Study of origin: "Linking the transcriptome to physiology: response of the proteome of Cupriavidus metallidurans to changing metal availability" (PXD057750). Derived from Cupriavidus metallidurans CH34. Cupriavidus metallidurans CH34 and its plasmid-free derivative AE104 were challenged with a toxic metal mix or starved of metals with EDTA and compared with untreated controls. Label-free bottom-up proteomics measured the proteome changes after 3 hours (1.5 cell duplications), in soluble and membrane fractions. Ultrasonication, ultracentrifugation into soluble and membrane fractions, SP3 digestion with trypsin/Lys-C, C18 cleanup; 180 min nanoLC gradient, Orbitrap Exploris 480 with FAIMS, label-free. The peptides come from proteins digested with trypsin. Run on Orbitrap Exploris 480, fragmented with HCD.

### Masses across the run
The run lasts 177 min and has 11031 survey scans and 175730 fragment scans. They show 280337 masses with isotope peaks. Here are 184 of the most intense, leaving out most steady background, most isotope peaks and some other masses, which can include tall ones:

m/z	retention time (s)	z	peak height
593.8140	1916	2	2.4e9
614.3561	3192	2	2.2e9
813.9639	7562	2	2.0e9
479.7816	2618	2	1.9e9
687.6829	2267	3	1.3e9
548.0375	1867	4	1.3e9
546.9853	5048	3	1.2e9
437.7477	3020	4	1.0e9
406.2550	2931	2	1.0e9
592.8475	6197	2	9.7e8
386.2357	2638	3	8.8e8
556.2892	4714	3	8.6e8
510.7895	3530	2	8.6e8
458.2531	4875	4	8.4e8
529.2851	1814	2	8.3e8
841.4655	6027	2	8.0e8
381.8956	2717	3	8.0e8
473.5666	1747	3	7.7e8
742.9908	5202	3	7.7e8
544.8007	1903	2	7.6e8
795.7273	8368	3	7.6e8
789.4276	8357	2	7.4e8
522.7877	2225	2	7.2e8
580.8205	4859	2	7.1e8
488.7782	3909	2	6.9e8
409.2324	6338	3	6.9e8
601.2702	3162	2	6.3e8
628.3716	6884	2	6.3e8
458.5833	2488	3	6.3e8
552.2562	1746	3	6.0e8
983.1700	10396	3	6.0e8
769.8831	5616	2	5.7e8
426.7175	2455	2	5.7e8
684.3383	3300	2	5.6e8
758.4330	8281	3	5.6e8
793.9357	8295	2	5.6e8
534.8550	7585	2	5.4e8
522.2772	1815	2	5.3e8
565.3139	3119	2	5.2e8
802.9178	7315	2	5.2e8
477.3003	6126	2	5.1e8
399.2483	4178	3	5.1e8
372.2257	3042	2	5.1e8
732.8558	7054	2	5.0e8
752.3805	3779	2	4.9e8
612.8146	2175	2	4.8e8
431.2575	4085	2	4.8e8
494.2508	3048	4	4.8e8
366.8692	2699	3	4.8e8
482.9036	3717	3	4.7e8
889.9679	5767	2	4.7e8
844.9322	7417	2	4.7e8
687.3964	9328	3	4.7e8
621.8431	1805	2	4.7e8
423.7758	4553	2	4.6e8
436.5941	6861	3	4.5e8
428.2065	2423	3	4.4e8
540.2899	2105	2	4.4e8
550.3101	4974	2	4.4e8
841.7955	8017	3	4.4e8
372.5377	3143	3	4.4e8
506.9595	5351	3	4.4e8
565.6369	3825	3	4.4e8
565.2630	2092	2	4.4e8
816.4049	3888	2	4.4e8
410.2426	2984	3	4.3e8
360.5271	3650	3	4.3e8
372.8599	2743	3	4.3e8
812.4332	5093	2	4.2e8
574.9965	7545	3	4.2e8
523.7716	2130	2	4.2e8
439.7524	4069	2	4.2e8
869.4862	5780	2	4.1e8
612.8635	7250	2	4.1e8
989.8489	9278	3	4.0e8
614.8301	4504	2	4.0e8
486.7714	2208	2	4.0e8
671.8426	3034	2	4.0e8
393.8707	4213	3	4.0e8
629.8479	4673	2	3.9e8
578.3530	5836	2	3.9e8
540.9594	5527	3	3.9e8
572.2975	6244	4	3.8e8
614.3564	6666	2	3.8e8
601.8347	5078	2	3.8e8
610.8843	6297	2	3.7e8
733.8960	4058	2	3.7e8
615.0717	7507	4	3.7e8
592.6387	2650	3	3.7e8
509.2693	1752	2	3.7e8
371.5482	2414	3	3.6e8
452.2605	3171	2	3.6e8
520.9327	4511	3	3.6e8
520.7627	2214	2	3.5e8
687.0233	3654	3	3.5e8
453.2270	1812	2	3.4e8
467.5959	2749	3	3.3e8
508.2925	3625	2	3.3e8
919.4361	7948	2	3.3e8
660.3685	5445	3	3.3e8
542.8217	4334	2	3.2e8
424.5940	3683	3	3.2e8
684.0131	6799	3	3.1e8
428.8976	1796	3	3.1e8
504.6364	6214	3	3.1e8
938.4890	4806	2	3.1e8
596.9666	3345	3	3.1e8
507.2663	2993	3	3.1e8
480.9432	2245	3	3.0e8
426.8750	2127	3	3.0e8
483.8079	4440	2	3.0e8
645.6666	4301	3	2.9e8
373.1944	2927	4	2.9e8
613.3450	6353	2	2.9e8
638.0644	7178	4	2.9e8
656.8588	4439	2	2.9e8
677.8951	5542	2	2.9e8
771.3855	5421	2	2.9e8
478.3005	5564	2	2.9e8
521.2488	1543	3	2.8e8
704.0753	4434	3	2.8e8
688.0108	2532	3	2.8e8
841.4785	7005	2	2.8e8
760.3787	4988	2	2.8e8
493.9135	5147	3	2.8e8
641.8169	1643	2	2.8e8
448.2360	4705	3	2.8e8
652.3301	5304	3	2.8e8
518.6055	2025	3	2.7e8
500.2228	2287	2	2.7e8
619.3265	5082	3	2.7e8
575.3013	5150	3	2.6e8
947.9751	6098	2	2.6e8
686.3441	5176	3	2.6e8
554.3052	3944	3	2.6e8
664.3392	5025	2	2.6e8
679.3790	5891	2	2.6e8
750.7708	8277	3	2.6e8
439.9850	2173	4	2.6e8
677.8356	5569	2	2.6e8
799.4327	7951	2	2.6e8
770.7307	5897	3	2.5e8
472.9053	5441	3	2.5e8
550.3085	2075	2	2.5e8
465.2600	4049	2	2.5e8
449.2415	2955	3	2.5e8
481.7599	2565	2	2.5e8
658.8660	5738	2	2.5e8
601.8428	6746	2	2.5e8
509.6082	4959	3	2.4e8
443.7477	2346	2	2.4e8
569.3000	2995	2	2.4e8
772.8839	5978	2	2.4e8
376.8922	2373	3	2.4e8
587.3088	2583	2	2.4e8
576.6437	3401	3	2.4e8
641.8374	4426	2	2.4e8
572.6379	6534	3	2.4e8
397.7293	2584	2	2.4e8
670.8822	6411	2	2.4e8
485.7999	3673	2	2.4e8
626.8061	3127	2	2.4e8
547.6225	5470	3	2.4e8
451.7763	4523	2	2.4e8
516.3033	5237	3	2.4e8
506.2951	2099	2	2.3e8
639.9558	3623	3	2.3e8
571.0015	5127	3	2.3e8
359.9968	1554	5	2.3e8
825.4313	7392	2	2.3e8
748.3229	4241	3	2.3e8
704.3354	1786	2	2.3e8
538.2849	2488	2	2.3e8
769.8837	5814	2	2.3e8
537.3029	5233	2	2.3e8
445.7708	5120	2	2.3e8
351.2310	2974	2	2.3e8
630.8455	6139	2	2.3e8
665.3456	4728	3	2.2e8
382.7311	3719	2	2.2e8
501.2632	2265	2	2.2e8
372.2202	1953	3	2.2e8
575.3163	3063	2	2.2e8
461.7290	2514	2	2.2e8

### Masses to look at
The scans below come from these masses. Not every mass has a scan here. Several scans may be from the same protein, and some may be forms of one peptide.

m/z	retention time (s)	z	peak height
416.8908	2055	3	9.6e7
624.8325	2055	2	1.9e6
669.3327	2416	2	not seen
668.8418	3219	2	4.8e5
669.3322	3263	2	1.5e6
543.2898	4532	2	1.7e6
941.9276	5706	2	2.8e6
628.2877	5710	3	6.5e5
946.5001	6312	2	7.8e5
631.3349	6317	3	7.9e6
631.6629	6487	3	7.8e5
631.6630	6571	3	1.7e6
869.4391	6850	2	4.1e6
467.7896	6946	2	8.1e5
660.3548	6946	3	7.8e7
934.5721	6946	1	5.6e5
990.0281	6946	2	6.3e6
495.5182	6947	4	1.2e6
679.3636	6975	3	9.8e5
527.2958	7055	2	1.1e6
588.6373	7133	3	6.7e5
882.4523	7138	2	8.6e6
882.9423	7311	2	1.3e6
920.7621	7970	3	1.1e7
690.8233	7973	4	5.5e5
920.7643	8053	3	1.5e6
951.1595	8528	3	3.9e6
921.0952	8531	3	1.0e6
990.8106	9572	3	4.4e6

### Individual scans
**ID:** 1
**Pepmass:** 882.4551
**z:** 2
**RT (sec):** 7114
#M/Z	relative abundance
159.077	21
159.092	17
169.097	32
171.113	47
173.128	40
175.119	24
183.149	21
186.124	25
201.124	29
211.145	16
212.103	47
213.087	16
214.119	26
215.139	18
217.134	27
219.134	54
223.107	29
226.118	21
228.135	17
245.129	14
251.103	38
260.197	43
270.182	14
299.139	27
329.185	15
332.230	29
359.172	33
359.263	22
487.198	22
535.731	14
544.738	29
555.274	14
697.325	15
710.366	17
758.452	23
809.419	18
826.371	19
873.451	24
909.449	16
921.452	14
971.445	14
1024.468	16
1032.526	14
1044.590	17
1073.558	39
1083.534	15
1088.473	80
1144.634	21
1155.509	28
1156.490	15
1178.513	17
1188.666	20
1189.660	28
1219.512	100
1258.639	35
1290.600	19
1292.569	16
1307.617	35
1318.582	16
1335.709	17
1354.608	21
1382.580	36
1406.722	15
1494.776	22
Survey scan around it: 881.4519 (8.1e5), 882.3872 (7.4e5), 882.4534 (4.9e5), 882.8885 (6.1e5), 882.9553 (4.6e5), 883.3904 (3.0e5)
Candidates:
- FPNFNASLDGDNLVLK | 0.99
Protein: Acetyltransferase component of pyruvate dehydrogenase complex (aceF, Q1LP43)
Annotated peaks: 217.134 [a_2], 245.129 [b_2], 260.197 [y_2], 359.172 [b_3], 359.263 [y_3], 758.452 [y_7], 873.451 [y_8], 1144.634 [y_11], 1178.513 [b_11], 1258.639 [y_12], 1292.569 [b_12]
Looks chimeric with: M(ox)TTHPIEFDMYYSL, 2+, precursor 882.39. Ions: 219.134 [y_2], 487.198 [b_4], 1088.473 [b_9], 1219.512 [b_10], 1382.580 [b_11]

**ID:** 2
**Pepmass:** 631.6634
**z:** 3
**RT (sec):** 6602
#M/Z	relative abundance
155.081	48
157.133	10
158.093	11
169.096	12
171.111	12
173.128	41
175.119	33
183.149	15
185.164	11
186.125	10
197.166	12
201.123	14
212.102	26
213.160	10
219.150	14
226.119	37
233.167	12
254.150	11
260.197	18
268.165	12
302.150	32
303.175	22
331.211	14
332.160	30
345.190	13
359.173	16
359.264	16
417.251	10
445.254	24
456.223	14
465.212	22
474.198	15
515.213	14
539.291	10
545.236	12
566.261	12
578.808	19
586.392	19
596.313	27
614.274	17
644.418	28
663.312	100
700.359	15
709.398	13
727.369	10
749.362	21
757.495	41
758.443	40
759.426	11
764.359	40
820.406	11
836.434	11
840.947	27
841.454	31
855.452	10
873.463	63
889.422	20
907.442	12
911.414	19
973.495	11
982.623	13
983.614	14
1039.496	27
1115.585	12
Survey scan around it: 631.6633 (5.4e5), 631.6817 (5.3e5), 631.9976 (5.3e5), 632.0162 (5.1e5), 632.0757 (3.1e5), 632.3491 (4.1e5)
Relative to scan 1, the neutral mass is about 129.07 Da heavier. The peaks in common include scan 1's y_2, y_3, y_7 and y_8.
Candidates:
- KFPNFN(deam)ASLDGDNLVLK | 0.60
- KFPN(deam)FNASLDGDNLVLK | 0.35
The fragments leave the site open.
Protein: Acetyltransferase component of pyruvate dehydrogenase complex (aceF, Q1LP43)
Annotated peaks, assuming the first: 260.197 [y_2], 359.264 [y_3], 586.392 [y_5], 749.362 [b_6], 758.443 [y_7], 820.406 [b_7], 855.452 [y_8-18], 873.463 [y_8], 889.422 [b_8-18], 907.442 [b_8]

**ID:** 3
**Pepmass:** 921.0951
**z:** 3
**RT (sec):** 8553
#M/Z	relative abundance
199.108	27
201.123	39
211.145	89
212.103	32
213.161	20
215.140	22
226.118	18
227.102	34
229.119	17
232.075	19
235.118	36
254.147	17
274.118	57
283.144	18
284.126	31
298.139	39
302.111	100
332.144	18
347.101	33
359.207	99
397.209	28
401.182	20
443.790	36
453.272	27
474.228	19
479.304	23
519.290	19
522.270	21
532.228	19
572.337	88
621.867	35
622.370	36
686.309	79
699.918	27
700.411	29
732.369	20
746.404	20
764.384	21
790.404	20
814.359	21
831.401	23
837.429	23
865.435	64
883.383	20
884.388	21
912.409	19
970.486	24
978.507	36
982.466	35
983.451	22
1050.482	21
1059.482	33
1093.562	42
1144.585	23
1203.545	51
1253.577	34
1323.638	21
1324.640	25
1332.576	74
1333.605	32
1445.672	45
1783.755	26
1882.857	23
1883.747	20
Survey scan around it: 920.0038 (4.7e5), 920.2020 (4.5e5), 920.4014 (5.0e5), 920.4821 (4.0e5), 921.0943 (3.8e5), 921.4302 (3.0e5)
Candidates:
- N(deam)WVMIPHVTNC(cam)DEADITELEAFR | 0.90
Protein: Acetyltransferase component of pyruvate dehydrogenase complex (aceF, Q1LP43)
Annotated peaks: 274.118 [a_2], 302.111 [b_2], 401.182 [b_3], 522.270 [y_4], 532.228 [b_4], 764.384 [y_6], 865.435 [y_7], 883.383 [b_15-18^2+], 978.507 [y_8], 1050.482 [y_18-17^2+], 1093.562 [y_9], 1323.638 [y_22^2+], 1783.755 [b_15], 1882.857 [y_16]

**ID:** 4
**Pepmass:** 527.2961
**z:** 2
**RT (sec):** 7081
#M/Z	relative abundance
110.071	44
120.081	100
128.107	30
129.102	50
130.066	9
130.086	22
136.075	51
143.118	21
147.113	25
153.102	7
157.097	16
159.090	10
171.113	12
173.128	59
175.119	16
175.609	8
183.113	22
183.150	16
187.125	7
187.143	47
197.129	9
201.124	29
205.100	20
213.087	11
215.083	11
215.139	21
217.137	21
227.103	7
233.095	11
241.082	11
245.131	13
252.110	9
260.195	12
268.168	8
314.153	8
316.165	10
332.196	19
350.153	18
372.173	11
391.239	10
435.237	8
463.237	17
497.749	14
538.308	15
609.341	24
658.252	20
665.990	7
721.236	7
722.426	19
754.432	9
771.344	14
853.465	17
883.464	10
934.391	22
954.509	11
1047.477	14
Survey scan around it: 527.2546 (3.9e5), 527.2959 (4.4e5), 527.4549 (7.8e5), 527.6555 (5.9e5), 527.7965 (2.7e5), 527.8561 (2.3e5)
Candidates:
- VTMLAFMIK | 0.99
Protein: Acetyltransferase component of pyruvate dehydrogenase complex (aceF, Q1LP43)
Annotated peaks: 120.081 [Imm-F], 129.102 [y_1-18], 130.086 [y_1-17], 147.113 [y_1], 173.128 [a_2], 183.113 [b_2-18], 201.124 [b_2], 260.195 [y_2], 314.153 [b_3-18], 332.196 [int LAF], 350.153 [int AFM], 391.239 [y_3], 463.237 [int MLAF], 538.308 [y_4], 609.341 [y_5], 722.426 [y_6], 853.465 [y_7], 954.509 [y_8]

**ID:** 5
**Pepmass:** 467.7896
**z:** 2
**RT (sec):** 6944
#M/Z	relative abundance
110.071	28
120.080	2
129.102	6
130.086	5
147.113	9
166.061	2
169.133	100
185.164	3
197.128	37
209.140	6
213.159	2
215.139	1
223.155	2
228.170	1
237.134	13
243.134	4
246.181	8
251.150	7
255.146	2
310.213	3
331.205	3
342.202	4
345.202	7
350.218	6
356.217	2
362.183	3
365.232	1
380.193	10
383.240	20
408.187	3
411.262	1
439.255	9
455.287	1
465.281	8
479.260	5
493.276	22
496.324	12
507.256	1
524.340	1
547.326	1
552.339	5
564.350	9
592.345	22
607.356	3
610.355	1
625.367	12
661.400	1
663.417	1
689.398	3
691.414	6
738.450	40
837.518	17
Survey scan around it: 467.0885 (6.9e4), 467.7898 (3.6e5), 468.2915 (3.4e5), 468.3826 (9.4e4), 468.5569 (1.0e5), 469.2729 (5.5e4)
Candidates:
- PVIEIHVK | 0.99
Protein: Acetyltransferase component of pyruvate dehydrogenase complex (aceF, Q1LP43)
Annotated peaks: 110.071 [Imm-H], 129.102 [y_1-18], 130.086 [y_1-17], 147.113 [y_1], 169.133 [a_2], 185.164 [int VI-28], 197.128 [b_2], 209.140 [int HV-28], 213.159 [int VI], 215.139 [int IE-28], 223.155 [int IH-28], 228.170 [y_2-18], 237.134 [int HV], 243.134 [int IE], 246.181 [y_2], 251.150 [int IH], 310.213 [b_3], 342.202 [int VIE], 345.202 [b_6^2+], 350.218 [int IHV], 356.217 [int IEI], 362.183 [int EIH-18], 365.232 [y_3-18], 380.193 [int EIH], 383.240 [y_3], 411.262 [a_4], 439.255 [b_4], 455.287 [int VIEI], 479.260 [int EIHV], 493.276 [int IEIH], 496.324 [y_4], 524.340 [a_5], 552.339 [b_5], 607.356 [y_5-18], 625.367 [y_5], 661.400 [a_6], 689.398 [b_6], 738.450 [y_6], 837.518 [y_7]

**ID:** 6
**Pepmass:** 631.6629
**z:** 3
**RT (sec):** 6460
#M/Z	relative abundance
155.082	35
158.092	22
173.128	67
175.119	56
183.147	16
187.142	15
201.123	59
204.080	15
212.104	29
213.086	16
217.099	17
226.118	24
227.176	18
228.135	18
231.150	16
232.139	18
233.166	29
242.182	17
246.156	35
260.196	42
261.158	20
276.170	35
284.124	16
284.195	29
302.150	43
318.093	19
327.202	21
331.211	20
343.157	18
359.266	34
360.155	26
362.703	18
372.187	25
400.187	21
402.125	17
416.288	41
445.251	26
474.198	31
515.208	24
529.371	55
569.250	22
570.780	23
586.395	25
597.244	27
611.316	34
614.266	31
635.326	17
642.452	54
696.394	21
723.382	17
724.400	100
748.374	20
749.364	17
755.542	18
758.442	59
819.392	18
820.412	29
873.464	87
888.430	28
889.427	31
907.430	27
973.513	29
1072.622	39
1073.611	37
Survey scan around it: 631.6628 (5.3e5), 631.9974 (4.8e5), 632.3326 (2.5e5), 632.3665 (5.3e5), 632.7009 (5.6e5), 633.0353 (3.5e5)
Against scan 1, this peptide measures about 129.07 Da heavier. The peaks in common include that scan's y_2, y_3, y_7 and y_8.
Candidates:
- KFPN(deam)FNASLDGDNLVLK | 0.70
- KFPNFN(deam)ASLDGDNLVLK | 0.20
The fragments leave the site open.
Protein: Acetyltransferase component of pyruvate dehydrogenase complex (aceF, Q1LP43)
Annotated peaks, assuming the first: 260.196 [y_2], 276.170 [b_2], 327.202 [int NLV], 359.266 [y_3], 360.155 [int FPN(deam)], 400.187 [int GDNL], 402.125 [int DGDN], 474.198 [int PN(deam)FN], 586.395 [y_5], 635.326 [b_5], 749.364 [b_6], 758.442 [y_7], 820.412 [b_7], 873.464 [y_8], 889.427 [b_8-18], 907.430 [b_8]

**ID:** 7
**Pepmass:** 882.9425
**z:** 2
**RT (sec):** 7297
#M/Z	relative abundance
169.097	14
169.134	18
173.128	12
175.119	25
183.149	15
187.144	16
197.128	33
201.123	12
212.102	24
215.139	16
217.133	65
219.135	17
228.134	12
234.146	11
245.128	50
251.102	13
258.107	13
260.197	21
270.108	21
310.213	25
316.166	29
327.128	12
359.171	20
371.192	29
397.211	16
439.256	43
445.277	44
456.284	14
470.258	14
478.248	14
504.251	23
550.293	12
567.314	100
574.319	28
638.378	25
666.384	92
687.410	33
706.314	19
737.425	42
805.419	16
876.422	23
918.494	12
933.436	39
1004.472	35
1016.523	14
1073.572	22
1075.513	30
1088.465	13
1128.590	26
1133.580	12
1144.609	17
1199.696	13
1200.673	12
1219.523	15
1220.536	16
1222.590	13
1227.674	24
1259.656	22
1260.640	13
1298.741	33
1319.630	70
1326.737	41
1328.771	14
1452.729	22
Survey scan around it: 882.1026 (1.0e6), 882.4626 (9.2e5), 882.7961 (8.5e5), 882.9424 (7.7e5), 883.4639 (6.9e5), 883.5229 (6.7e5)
Relative to scan 1, the neutral mass is about 0.97 Da heavier. Shared peaks include scan 1's b_2, b_3, y_2 and y_11.
Candidates:
- FPNFN(deam)ASLDGDNLVLK | 0.65
Protein: Acetyltransferase component of pyruvate dehydrogenase complex (aceF, Q1LP43), if the peptide is right
Annotated peaks: 217.133 [a_2], 245.128 [b_2], 260.197 [y_2], 359.171 [b_3], 1073.572 [y_10], 1144.609 [y_11], 1259.656 [y_12]

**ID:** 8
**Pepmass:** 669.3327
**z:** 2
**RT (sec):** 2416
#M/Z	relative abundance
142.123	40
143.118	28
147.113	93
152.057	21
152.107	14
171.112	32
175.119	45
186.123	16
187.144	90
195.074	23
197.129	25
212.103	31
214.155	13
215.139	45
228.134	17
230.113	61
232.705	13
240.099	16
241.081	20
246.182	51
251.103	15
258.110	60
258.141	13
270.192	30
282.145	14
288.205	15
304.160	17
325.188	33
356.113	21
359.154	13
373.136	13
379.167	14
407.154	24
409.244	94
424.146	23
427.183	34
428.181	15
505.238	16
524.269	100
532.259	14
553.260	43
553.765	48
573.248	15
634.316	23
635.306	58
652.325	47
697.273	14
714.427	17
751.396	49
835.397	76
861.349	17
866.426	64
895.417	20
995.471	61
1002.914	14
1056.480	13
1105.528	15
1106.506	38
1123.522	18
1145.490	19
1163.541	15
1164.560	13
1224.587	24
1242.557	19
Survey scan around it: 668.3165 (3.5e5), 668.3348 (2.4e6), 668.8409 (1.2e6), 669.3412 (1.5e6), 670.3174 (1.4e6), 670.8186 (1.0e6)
Candidates:
- ITQEDVQN(deam)YVK | 0.99
Protein: Acetyltransferase component of pyruvate dehydrogenase complex (aceF, Q1LP43)
Annotated peaks: 147.113 [y_1], 187.144 [a_2], 197.129 [b_2-18], 212.103 [int TQ-18], 215.139 [b_2], 228.134 [int VQ], 230.113 [int TQ], 240.099 [int QE-18], 246.182 [y_2], 258.110 [int QE], 325.188 [b_3-18], 359.154 [int TQE], 373.136 [int QED], 407.154 [int QN(deam)Y], 409.244 [y_3], 524.269 [y_4], 553.260 [y_9-18^2+], 553.765 [y_9-18^2+ 13C], 635.306 [y_5-17], 652.325 [y_5], 751.396 [y_6], 866.426 [y_7], 995.471 [y_8], 1105.528 [y_9-18], 1106.506 [y_9-17], 1123.522 [y_9], 1224.587 [y_10]

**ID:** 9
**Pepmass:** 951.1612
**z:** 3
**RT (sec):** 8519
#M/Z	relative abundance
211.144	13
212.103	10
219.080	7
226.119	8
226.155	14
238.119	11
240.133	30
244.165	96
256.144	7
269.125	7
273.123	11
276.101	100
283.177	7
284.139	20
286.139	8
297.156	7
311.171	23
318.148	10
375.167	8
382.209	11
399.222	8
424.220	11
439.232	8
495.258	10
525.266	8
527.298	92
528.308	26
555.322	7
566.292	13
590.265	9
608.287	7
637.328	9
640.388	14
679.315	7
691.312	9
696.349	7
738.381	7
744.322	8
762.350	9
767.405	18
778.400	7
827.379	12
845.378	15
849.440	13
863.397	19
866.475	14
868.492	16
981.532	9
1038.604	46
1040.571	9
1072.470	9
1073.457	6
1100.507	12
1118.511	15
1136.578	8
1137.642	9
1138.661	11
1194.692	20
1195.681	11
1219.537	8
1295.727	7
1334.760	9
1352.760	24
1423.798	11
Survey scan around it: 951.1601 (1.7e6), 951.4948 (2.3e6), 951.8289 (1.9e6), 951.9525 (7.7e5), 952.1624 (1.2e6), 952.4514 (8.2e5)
Candidates:
- SVMSGQTATPSAPAAAAGTGVGLDLLPWPK | 0.99
Protein: Acetyltransferase component of pyruvate dehydrogenase complex (aceF, Q1LP43)
Annotated peaks: 211.144 [int LP], 219.080 [int MS], 226.155 [y_2-18], 240.133 [int APA], 244.165 [y_2], 256.144 [int PW-28], 276.101 [int MSG], 284.139 [int PW], 286.139 [int TPS], 311.171 [int APAA], 318.148 [b_3], 375.167 [int VMSG], 382.209 [int PAAAA], 399.222 [int GLDL], 424.220 [int PSAPA], 439.232 [int PAAAAG], 495.258 [int PSAPAA], 527.298 [y_4], 590.265 [b_6], 640.388 [y_5], 691.312 [b_7], 744.322 [b_8-18], 762.350 [b_8], 845.378 [b_9-18], 863.397 [b_9], 868.492 [y_7], 1038.604 [y_9], 1100.507 [b_12-18], 1118.511 [b_12], 1194.692 [y_11], 1295.727 [y_12], 1334.760 [y_13-18], 1352.760 [y_13], 1423.798 [y_14]

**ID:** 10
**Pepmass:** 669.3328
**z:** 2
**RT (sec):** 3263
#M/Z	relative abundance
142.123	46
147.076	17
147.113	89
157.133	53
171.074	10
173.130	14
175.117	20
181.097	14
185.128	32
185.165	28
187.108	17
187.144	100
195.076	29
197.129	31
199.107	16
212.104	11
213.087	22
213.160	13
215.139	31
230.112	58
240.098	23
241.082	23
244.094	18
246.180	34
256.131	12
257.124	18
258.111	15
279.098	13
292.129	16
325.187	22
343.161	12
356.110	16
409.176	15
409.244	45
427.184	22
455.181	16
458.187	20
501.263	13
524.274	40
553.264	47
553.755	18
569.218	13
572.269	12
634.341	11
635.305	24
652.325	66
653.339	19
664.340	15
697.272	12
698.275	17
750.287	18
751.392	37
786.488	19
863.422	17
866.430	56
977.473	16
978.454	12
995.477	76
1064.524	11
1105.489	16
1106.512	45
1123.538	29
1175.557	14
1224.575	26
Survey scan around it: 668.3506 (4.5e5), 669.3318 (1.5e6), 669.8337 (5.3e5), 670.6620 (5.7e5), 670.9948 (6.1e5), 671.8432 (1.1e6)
Same precursor as scan 8, but 14 min later. The peaks in common include that scan's y_3, y_4, y_5, y_6, y_7, y_8, y_9 and y_10.
Candidates:
- ITQEDVQN(deam)YVK | 0.99
Protein: Acetyltransferase component of pyruvate dehydrogenase complex (aceF, Q1LP43)
Annotated peaks: 147.113 [y_1], 187.144 [a_2], 197.129 [b_2-18], 212.104 [int TQ-18], 215.139 [b_2], 230.112 [int TQ], 244.094 [int QN(deam)], 246.180 [y_2], 279.098 [int N(deam)Y], 325.187 [b_3-18], 343.161 [int DVQ], 409.244 [y_3], 458.187 [int DVQN(deam)], 524.274 [y_4], 553.264 [y_9-18^2+], 553.755 [y_9-17^2+], 635.305 [y_5-17], 652.325 [y_5], 751.392 [y_6], 866.430 [y_7], 977.473 [y_8-18], 978.454 [y_8-17], 995.477 [y_8], 1106.512 [y_9-17], 1123.538 [y_9], 1224.575 [y_10]

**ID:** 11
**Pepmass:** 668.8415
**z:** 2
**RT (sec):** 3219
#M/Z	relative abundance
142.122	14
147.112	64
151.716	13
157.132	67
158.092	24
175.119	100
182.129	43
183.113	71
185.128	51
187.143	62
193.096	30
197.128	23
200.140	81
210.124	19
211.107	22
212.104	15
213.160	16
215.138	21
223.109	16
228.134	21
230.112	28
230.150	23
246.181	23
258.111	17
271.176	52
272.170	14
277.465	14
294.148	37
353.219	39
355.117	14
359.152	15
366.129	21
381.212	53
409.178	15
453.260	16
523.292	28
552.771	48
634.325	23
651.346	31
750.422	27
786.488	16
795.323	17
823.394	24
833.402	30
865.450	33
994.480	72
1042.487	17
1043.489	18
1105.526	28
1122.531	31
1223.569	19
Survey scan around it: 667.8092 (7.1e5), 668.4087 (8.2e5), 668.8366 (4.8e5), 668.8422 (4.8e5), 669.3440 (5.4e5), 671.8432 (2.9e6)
Relative to scan 8, this peptide measures about 0.98 Da lighter. Recurring here: scan 8's b_2, y_1 and y_2. Moved by the same mass: that scan's y_4 to 523.292, y_5 to 651.346, y_6 to 750.422, y_7 to 865.450, y_8 to 994.480.
Candidates:
- ITQEDVQNYVK | 0.99
Protein: Acetyltransferase component of pyruvate dehydrogenase complex (aceF, Q1LP43)
Annotated peaks: 147.112 [y_1], 187.143 [a_2], 197.128 [b_2-18], 215.138 [b_2], 246.181 [y_2], 523.292 [y_4], 552.771 [y_9-18^2+], 634.325 [y_5-17], 651.346 [y_5], 750.422 [y_6], 865.450 [y_7], 994.480 [y_8], 1105.526 [y_9-17], 1122.531 [y_9], 1223.569 [y_10]

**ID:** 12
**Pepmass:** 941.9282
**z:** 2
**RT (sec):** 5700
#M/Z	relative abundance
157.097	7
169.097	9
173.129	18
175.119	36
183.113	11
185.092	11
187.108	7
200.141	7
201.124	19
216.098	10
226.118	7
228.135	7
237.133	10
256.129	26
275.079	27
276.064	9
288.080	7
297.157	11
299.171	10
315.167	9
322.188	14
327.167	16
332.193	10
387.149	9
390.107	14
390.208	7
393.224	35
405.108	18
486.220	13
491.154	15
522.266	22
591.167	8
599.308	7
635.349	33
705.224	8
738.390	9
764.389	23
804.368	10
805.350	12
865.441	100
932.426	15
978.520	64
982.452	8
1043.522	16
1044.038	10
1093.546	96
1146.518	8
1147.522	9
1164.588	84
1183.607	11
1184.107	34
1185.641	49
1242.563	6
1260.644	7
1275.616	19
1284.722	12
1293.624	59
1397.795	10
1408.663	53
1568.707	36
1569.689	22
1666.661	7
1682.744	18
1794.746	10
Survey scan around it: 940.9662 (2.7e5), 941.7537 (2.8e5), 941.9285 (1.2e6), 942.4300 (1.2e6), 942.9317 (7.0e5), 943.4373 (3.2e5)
Compared with scan 3, the neutral mass is about 878.42 Da lighter. Shared peaks include scan 3's y_4, y_6, y_7, y_8 and y_9.
Candidates:
- VTNC(cam)DEADITELEAFR | 0.99
Protein: Acetyltransferase component of pyruvate dehydrogenase complex (aceF, Q1LP43)
Annotated peaks: 173.129 [a_2], 175.119 [y_1], 183.113 [b_2-18], 201.124 [b_2], 216.098 [int TN], 275.079 [int NC(cam)], 276.064 [int C(cam)D], 297.157 [b_3-18], 315.167 [b_3], 322.188 [y_2], 390.107 [int NC(cam)D], 393.224 [y_3], 405.108 [int C(cam)DE], 491.154 [int TNC(cam)D], 522.266 [y_4], 635.349 [y_5], 764.389 [y_6], 865.441 [y_7], 978.520 [y_8], 1093.546 [y_9], 1164.588 [y_10], 1275.616 [y_11-18], 1293.624 [y_11], 1408.663 [y_12], 1568.707 [y_13], 1682.744 [y_14]

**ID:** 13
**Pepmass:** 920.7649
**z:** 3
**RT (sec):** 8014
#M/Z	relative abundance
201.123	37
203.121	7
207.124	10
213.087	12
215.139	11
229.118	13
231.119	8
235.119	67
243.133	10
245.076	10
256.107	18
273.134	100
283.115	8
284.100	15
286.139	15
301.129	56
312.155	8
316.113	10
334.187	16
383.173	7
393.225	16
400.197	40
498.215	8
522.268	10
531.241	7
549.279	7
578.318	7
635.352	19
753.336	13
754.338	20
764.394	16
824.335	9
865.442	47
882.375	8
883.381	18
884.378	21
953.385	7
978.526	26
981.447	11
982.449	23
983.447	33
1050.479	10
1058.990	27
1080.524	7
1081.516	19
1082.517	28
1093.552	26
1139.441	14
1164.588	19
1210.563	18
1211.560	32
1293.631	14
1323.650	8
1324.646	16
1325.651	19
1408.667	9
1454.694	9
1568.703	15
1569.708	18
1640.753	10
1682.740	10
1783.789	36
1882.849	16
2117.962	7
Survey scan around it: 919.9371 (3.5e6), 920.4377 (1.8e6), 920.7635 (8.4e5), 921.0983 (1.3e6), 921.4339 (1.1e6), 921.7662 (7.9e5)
Compared with scan 3, this peptide measures about 0.99 Da lighter. Recurring here: that scan's y_4, y_6, y_7, y_8, y_9 and y_16. Shifted by that mass: that scan's b_2 to 301.129, b_3 to 400.197, b_4 to 531.241.
Candidates:
- NWVMIPHVTNC(cam)DEADITELEAFR | 0.99
Protein: Acetyltransferase component of pyruvate dehydrogenase complex (aceF, Q1LP43)
Annotated peaks: 201.123 [int VT], 207.124 [int PH-28], 215.139 [int IT], 229.118 [int DI], 235.119 [int PH], 243.133 [int EL], 245.076 [int DE], 273.134 [a_2], 284.100 [b_2-17], 301.129 [b_2], 316.113 [int DEA], 334.187 [int PHV], 383.173 [b_3-17], 393.225 [y_3], 400.197 [b_3], 522.268 [y_4], 531.241 [b_4], 549.279 [int PHVTN], 635.352 [y_5], 764.394 [y_6], 865.442 [y_7], 978.526 [y_8], 1050.479 [y_18-17^2+], 1058.990 [y_18^2+], 1093.552 [y_9], 1164.588 [y_10], 1293.631 [y_11], 1408.667 [y_12], 1568.703 [y_13], 1569.708 [y_13 13C], 1682.740 [y_14], 1783.789 [y_15], 1882.849 [y_16]

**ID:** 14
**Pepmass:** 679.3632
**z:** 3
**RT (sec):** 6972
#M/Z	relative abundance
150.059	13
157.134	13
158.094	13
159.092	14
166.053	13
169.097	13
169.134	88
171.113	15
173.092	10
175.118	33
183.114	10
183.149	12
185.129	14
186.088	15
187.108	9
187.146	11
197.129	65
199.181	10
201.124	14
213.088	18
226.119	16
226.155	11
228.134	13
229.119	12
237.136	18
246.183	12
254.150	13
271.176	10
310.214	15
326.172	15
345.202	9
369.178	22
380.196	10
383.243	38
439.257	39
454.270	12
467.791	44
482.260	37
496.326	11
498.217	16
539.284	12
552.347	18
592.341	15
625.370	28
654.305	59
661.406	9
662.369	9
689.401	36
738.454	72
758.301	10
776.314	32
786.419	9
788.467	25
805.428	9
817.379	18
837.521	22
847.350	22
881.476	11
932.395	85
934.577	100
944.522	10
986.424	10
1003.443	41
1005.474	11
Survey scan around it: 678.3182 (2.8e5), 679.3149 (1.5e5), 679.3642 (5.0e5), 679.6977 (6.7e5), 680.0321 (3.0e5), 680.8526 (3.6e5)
Relative to scan 5, the neutral mass is about 1101.50 Da heavier. The peaks in common include scan 5's y_2, y_3, y_4, y_5, y_6 and y_7.
Candidates:
- (cam)-VPDIGDYDAVPVIEIHVK | 0.70
Protein: Acetyltransferase component of pyruvate dehydrogenase complex (aceF, Q1LP43), if the peptide is right
Annotated peaks: 169.134 [int VP-28], 171.113 [int IG], 197.129 [int VP], 201.124 [int DI-28], 213.088 [int PD], 226.155 [a_2], 229.119 [int DI], 237.136 [int HV], 246.183 [y_2], 254.150 [b_2], 310.214 [int PVI], 326.172 [int PDI], 369.178 [b_3], 380.196 [int EIH], 383.243 [y_3], 439.257 [int PVIE], 454.270 [a_4], 467.791 [y_8^2+], 482.260 [b_4], 496.326 [y_4], 539.284 [b_5], 625.370 [y_5], 654.305 [b_6], 689.401 [int PVIEIH], 738.454 [y_6], 817.379 [b_7], 837.521 [y_7], 932.395 [b_8], 934.577 [y_8], 1003.443 [b_9]

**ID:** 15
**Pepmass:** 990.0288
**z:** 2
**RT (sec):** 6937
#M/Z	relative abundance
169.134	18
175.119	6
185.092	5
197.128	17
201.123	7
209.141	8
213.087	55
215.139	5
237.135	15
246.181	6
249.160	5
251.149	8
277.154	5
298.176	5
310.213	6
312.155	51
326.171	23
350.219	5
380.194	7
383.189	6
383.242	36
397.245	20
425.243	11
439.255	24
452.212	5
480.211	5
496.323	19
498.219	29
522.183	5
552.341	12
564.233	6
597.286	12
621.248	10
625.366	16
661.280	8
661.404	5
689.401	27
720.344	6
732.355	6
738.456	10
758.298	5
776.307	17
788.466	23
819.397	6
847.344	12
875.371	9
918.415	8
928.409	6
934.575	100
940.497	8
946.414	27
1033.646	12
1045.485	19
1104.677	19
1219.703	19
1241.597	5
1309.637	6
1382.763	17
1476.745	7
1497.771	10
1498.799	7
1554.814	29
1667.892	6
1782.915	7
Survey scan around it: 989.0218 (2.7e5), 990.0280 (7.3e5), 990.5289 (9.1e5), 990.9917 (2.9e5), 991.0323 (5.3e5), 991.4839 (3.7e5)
Compared with scan 5, this peptide measures about 1044.48 Da heavier. The two peak together, so the shorter may have broken off the longer in the ion source. The peaks in common include scan 5's y_2, y_3, y_4, y_5 and y_6. Moved by the same mass: scan 5's b_2 to 1241.597 (b_12 here).
Candidates:
- VPDIGDYDAVPVIEIHVK | 0.99
Protein: Acetyltransferase component of pyruvate dehydrogenase complex (aceF, Q1LP43)
Annotated peaks: 169.134 [a_2], 185.092 [int PD-28], 197.128 [b_2], 209.141 [int HV-28], 213.087 [int PD], 237.135 [int HV], 246.181 [y_2], 251.149 [int IH], 310.213 [int PVI], 312.155 [b_3], 326.171 [int PDI], 350.219 [int IHV], 380.194 [int EIH], 383.242 [y_3], 397.245 [a_4], 425.243 [b_4], 439.255 [int PVIE], 496.323 [y_4], 498.219 [int PDIGD], 552.341 [int PVIEI], 597.286 [b_6], 625.366 [y_5], 661.280 [int PDIGDY], 689.401 [int PVIEIH], 738.456 [y_6], 875.371 [b_8], 918.415 [a_9], 928.409 [b_9-18], 934.575 [y_8], 940.497 [y_17^2+], 946.414 [b_9], 1033.646 [y_9], 1045.485 [b_10], 1104.677 [y_10], 1219.703 [y_11], 1241.597 [b_12], 1382.763 [y_12], 1497.771 [y_13], 1554.814 [y_14], 1667.892 [y_15], 1782.915 [y_16]

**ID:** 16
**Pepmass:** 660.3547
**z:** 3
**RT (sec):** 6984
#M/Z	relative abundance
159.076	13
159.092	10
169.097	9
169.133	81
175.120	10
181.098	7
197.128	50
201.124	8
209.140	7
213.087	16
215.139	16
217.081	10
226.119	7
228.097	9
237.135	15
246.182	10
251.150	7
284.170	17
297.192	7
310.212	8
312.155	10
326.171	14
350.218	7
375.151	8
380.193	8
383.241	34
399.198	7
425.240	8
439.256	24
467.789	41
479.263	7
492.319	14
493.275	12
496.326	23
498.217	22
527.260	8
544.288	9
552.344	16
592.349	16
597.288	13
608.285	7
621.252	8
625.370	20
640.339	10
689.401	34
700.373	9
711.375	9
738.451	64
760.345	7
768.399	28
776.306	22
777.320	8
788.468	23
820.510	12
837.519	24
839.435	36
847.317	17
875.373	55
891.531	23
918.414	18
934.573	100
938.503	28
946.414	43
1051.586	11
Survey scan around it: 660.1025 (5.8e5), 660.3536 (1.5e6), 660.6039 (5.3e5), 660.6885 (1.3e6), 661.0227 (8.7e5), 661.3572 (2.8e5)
The same neutral mass as scan 15, in a different charge state. Shared peaks include scan 15's b_8, b_9, y_2, y_3, y_4, y_5, y_6 and y_8.
Candidates:
- VPDIGDYDAVPVIEIHVK | 0.98
Protein: Acetyltransferase component of pyruvate dehydrogenase complex (aceF, Q1LP43)
Annotated peaks: 169.133 [a_2], 197.128 [b_2], 209.140 [int HV-28], 213.087 [int PD], 237.135 [int HV], 246.182 [y_2], 251.150 [int IH], 310.212 [int PVI], 312.155 [b_3], 326.171 [int PDI], 350.218 [int IHV], 380.193 [int EIH], 383.241 [y_3], 425.240 [b_4], 439.256 [int PVIE], 467.789 [y_8^2+], 479.263 [int EIHV], 493.275 [int IEIH], 496.326 [y_4], 498.217 [int PDIGD], 597.288 [b_6], 625.370 [y_5], 689.401 [int PVIEIH], 738.451 [y_6], 760.345 [b_7], 837.519 [y_7], 875.373 [b_8], 918.414 [a_9], 934.573 [y_8], 946.414 [b_9]

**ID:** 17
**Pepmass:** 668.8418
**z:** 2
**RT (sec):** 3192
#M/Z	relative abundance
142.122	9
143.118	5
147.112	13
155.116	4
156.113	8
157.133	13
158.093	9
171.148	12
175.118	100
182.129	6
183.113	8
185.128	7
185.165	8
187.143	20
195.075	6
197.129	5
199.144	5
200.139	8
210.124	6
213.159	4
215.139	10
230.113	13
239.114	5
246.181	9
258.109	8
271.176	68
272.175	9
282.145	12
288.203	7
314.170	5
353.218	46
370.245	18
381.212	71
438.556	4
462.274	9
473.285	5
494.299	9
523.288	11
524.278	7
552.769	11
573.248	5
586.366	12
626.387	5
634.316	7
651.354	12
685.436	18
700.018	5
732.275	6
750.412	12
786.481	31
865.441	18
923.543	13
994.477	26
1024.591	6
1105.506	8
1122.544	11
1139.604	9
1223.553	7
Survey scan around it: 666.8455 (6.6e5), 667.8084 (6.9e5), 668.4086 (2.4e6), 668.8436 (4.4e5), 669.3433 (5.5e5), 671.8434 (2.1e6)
Same precursor as scan 11 and at about the same time. The peaks in common include that scan's y_1, y_2, y_4, y_5, y_6, y_7, y_8 and y_9.
Candidates:
- ITQEDVQNYVK | 0.99
Protein: Acetyltransferase component of pyruvate dehydrogenase complex (aceF, Q1LP43)
Annotated peaks: 147.112 [y_1], 187.143 [a_2], 197.129 [b_2-18], 215.139 [b_2], 246.181 [y_2], 523.288 [y_4], 552.769 [y_9-18^2+], 634.316 [y_5-17], 651.354 [y_5], 750.412 [y_6], 865.441 [y_7], 994.477 [y_8], 1105.506 [y_9-17], 1122.544 [y_9]

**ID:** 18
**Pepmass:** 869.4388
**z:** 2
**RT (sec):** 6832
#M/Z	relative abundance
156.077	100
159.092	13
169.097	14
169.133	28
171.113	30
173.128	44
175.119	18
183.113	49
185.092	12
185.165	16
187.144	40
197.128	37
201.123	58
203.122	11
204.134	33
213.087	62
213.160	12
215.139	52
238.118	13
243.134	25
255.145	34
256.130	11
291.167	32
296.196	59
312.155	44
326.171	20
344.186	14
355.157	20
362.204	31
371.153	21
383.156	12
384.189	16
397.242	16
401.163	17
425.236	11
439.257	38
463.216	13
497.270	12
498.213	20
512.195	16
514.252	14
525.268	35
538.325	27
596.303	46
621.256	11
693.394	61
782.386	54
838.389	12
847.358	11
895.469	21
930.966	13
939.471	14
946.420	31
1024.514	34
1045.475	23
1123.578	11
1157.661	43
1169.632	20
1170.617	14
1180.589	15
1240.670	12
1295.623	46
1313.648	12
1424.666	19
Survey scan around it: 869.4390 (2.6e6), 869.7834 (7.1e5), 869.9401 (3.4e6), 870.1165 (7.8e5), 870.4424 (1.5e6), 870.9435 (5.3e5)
Candidates:
- VPDIGDYDAVPVIEVH | 0.99
Protein: Acetyltransferase component of pyruvate dehydrogenase complex (aceF, Q1LP43)
Annotated peaks: 156.077 [y_1], 169.133 [a_2], 197.128 [b_2], 255.145 [y_2], 296.196 [int VPV], 312.155 [b_3], 326.171 [int PDI], 384.189 [y_3], 397.242 [a_4], 425.236 [b_4], 439.257 [int PVIE], 497.270 [y_4], 538.325 [int PVIEV], 693.394 [y_6], 946.420 [b_9], 1045.475 [b_10], 1123.578 [y_10-18], 1295.623 [y_12-18], 1313.648 [y_12]

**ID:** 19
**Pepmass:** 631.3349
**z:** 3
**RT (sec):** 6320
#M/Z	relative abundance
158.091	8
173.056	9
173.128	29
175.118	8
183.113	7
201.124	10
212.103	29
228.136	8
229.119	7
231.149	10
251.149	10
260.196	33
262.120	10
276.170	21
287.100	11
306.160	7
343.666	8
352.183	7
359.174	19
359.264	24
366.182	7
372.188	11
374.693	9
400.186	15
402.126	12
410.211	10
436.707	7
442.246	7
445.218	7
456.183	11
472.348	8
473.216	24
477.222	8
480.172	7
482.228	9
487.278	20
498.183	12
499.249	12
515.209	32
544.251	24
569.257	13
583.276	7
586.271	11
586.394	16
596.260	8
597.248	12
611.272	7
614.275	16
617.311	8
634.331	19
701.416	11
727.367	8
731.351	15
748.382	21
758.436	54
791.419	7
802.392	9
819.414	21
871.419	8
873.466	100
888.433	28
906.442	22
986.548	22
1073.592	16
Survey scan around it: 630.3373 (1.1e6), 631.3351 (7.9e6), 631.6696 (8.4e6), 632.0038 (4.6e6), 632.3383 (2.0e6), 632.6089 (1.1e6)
Relative to scan 1, this peptide measures about 128.09 Da heavier. The peaks in common include that scan's y_2, y_3, y_7 and y_8.
Candidates:
- KFPNFNASLDGDNLVLK | 0.99
Protein: Acetyltransferase component of pyruvate dehydrogenase complex (aceF, Q1LP43)
Annotated peaks: 173.056 [int DG], 173.128 [int SL-28], 183.113 [int SL-18], 201.124 [int SL], 212.103 [int PN], 228.136 [int NL], 229.119 [int LD], 260.196 [y_2], 262.120 [int NF], 276.170 [b_2], 287.100 [int GDN], 359.264 [y_3], 366.182 [b_6-17^2+], 374.693 [b_6^2+], 402.126 [int DGDN], 410.211 [b_7^2+], 445.218 [b_8-17^2+], 472.348 [y_4], 473.216 [int PNFN], 544.251 [int PNFNA], 586.394 [y_5], 617.311 [b_5-17], 634.331 [b_5], 701.416 [y_6], 731.351 [b_6-17], 748.382 [b_6], 758.436 [y_7], 791.419 [a_7], 802.392 [b_7-17], 819.414 [b_7], 873.466 [y_8], 888.433 [b_8-18], 906.442 [b_8], 986.548 [y_9], 1073.592 [y_10]

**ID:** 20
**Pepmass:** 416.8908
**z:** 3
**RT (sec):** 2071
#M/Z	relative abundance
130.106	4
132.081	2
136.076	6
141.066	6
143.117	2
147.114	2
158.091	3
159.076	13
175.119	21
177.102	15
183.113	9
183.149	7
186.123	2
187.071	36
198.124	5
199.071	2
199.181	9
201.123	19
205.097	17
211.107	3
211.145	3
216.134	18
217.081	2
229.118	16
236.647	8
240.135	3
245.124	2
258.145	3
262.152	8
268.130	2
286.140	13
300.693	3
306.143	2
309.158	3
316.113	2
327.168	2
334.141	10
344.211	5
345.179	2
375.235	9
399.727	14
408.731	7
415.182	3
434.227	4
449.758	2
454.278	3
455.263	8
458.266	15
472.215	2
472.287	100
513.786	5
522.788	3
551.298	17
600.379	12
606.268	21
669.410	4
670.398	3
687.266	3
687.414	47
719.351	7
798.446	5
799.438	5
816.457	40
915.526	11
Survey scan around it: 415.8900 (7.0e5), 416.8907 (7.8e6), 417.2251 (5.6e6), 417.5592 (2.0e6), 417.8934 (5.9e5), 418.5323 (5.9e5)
Candidates:
- FGEVESKPLSR | 0.99
Protein: Acetyltransferase component of pyruvate dehydrogenase complex (aceF, Q1LP43)
Annotated peaks: 158.091 [y_1-17], 159.076 [int GE-28], 175.119 [y_1], 177.102 [a_2], 183.113 [int LS-18], 183.149 [int PL-28], 187.071 [int GE], 198.124 [int SK-18], 199.071 [int ES-18], 201.123 [int LS], 205.097 [b_2], 211.107 [int EV-18], 211.145 [int PL], 216.134 [int SK], 217.081 [int ES], 229.118 [int EV], 236.647 [y_4^2+], 245.124 [y_2-17], 262.152 [y_2], 268.130 [int GEV-18], 286.140 [int GEV], 300.693 [y_5^2+], 306.143 [a_3], 327.168 [int ESK-18], 334.141 [b_3], 344.211 [y_6^2+], 345.179 [int ESK], 375.235 [y_3], 399.727 [y_7-18^2+], 408.731 [y_7^2+], 415.182 [int GEVE], 449.758 [y_8-17^2+], 454.278 [y_4-18], 455.263 [y_4-17], 458.266 [y_8^2+], 472.287 [y_4], 513.786 [y_9-18^2+], 522.788 [y_9^2+], 551.298 [y_10^2+], 600.379 [y_5], 669.410 [y_6-18], 687.414 [y_6], 798.446 [y_7-18], 799.438 [y_7-17], 816.457 [y_7], 915.526 [y_8]

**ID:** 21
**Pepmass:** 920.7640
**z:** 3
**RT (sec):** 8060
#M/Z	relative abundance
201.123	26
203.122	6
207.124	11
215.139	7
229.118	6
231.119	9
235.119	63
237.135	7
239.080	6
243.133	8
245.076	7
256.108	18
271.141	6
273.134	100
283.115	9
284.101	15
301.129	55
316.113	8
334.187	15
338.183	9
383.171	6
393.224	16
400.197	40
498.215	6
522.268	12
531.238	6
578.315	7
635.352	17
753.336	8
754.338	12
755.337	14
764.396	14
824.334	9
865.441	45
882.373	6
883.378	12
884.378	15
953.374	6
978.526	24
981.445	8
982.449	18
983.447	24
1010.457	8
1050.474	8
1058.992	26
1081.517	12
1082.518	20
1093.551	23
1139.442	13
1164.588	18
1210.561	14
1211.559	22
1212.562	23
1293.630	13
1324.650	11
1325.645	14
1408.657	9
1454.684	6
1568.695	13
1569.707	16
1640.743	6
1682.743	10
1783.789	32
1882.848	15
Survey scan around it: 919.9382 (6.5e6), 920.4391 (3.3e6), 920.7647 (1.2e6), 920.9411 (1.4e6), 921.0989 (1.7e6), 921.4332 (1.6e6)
Same precursor as scan 13. The peaks in common include scan 13's y_10, y_11, y_12, y_13, y_14, y_15, y_16 and y_18^2+.
Candidates:
- NWVMIPHVTNC(cam)DEADITELEAFR | 0.99
Protein: Acetyltransferase component of pyruvate dehydrogenase complex (aceF, Q1LP43)
Annotated peaks: 201.123 [int VT], 207.124 [int PH-28], 215.139 [int IT], 229.118 [int DI], 235.119 [int PH], 237.135 [int HV], 243.133 [int EL], 245.076 [int DE], 273.134 [a_2], 283.115 [b_2-18], 284.101 [b_2-17], 301.129 [b_2], 316.113 [int DEA], 334.187 [int PHV], 338.183 [int HVT], 383.171 [b_3-17], 393.224 [y_3], 400.197 [b_3], 522.268 [y_4], 531.238 [b_4], 635.352 [y_5], 764.396 [y_6], 865.441 [y_7], 978.526 [y_8], 1010.457 [y_17^2+], 1050.474 [y_18-17^2+], 1058.992 [y_18^2+], 1093.551 [y_9], 1164.588 [y_10], 1293.630 [y_11], 1408.657 [y_12], 1568.695 [y_13], 1569.707 [y_13 13C], 1682.743 [y_14], 1783.789 [y_15], 1882.848 [y_16]

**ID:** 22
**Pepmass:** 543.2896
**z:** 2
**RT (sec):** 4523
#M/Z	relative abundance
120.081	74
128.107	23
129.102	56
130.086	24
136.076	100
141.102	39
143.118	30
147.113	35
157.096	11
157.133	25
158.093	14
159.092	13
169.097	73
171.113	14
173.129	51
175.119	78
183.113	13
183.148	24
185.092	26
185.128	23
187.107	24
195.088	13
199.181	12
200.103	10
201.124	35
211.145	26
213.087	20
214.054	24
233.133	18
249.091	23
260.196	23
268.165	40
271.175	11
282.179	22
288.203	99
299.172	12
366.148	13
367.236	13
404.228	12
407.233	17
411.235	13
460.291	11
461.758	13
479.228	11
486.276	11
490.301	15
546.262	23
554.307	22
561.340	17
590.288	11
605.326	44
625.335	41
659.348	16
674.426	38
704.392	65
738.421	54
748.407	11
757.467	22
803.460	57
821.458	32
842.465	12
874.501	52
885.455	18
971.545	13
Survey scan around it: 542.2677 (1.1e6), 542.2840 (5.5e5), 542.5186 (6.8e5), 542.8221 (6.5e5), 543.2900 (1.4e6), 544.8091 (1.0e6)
Relative to scan 4, the neutral mass is about 31.99 Da heavier. Shared peaks include that scan's b_2, y_1 and y_2. Moved by the same mass: that scan's y_7 to 885.455.
Candidates:
- VTM(ox)LAFM(ox)IK | 0.99
Protein: Acetyltransferase component of pyruvate dehydrogenase complex (aceF, Q1LP43)
Annotated peaks: 120.081 [Imm-F], 129.102 [y_1-18], 130.086 [y_1-17], 147.113 [y_1], 173.129 [a_2], 183.113 [b_2-18], 201.124 [b_2], 260.196 [y_2], 366.148 [int AFM(ox)], 407.233 [y_3], 479.228 [int M(ox)LAF], 490.301 [y_4-64], 561.340 [y_5-64], 625.335 [y_5], 674.426 [y_6-64], 738.421 [y_6], 821.458 [y_7-64], 885.455 [y_7]

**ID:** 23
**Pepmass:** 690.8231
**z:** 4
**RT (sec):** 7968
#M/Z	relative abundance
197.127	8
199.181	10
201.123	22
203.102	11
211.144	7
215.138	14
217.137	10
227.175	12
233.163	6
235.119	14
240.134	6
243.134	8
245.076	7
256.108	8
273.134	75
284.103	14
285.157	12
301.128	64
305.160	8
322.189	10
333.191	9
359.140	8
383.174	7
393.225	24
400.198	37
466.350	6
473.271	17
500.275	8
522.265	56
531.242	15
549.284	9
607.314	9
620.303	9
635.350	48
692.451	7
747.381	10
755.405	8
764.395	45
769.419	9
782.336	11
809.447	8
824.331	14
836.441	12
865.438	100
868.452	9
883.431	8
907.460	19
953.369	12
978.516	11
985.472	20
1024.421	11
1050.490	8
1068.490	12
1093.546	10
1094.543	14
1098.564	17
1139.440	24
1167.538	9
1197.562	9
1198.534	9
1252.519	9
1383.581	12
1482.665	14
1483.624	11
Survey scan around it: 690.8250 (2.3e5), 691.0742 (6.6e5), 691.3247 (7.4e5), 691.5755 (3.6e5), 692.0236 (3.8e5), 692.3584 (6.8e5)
Same neutral mass as scan 21, in a different charge state, but 2 min earlier. The peaks in common include scan 21's b_4, y_3, y_4, y_5, y_6, y_7, y_8 and y_9.
Candidates:
- NWVMIPHVTNC(cam)DEADITELEAFR | 0.99
Protein: Acetyltransferase component of pyruvate dehydrogenase complex (aceF, Q1LP43)
Annotated peaks: 197.127 [int IT-18], 201.123 [int VT], 211.144 [int IP], 215.138 [int IT], 235.119 [int PH], 243.134 [int EL], 245.076 [int DE], 273.134 [a_2], 284.103 [b_2-17], 301.128 [b_2], 305.160 [y_2-17], 322.189 [y_2], 383.174 [b_3-17], 393.225 [y_3], 400.198 [b_3], 522.265 [y_4], 531.242 [b_4], 635.350 [y_5], 764.395 [y_6], 865.438 [y_7], 978.516 [y_8], 1093.546 [y_9]

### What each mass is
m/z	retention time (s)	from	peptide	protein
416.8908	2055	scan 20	FGEVESKPLSR	aceF
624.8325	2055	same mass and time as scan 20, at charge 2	FGEVESKPLSR	aceF
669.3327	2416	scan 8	ITQEDVQN(deam)YVK	aceF
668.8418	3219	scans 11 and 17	ITQEDVQNYVK	aceF
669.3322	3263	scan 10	ITQEDVQN(deam)YVK	aceF
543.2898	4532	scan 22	VTM(ox)LAFM(ox)IK	aceF
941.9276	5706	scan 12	VTNC(cam)DEADITELEAFR	aceF
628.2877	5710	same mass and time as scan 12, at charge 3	VTNC(cam)DEADITELEAFR	aceF
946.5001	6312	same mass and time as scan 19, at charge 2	KFPNFNASLDGDNLVLK	aceF
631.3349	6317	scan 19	KFPNFNASLDGDNLVLK	aceF
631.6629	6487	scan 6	KFPN(deam)FNASLDGDNLVLK (site uncertain)	aceF
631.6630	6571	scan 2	KFPNFN(deam)ASLDGDNLVLK (site uncertain)	aceF
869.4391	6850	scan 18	VPDIGDYDAVPVIEVH	aceF
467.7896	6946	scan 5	PVIEIHVK	aceF
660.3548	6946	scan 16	VPDIGDYDAVPVIEIHVK	aceF
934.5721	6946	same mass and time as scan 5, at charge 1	PVIEIHVK	aceF
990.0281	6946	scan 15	VPDIGDYDAVPVIEIHVK	aceF
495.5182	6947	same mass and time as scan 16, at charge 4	VPDIGDYDAVPVIEIHVK	aceF
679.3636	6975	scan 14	(cam)-VPDIGDYDAVPVIEIHVK (uncertain)	aceF, if the peptide is right
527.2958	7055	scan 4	VTMLAFMIK	aceF
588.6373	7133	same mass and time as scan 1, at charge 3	FPNFNASLDGDNLVLK	aceF
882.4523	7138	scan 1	FPNFNASLDGDNLVLK	aceF
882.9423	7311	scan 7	FPNFN(deam)ASLDGDNLVLK (uncertain)	aceF, if the peptide is right
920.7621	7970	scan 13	NWVMIPHVTNC(cam)DEADITELEAFR	aceF
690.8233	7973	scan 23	NWVMIPHVTNC(cam)DEADITELEAFR	aceF
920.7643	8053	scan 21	NWVMIPHVTNC(cam)DEADITELEAFR	aceF
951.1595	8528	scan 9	SVMSGQTATPSAPAAAAGTGVGLDLLPWPK	aceF
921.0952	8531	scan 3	N(deam)WVMIPHVTNC(cam)DEADITELEAFR	aceF
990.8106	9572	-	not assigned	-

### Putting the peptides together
- Scans 1, 2, 3, 4, 5, 6, 8, 9, 10, 11, 12, 13, 15, 16, 17, 18, 19, 20, 21, 22 and 23: 11 peptides of Acetyltransferase component of pyruvate dehydrogenase complex (aceF, Q1LP43). These scans cover residues 9-24, 129-146, 279-319, 325-335, 347-369, 383-391 and 399-415 of its 554 residues. Scans 7 and 14 may belong here too.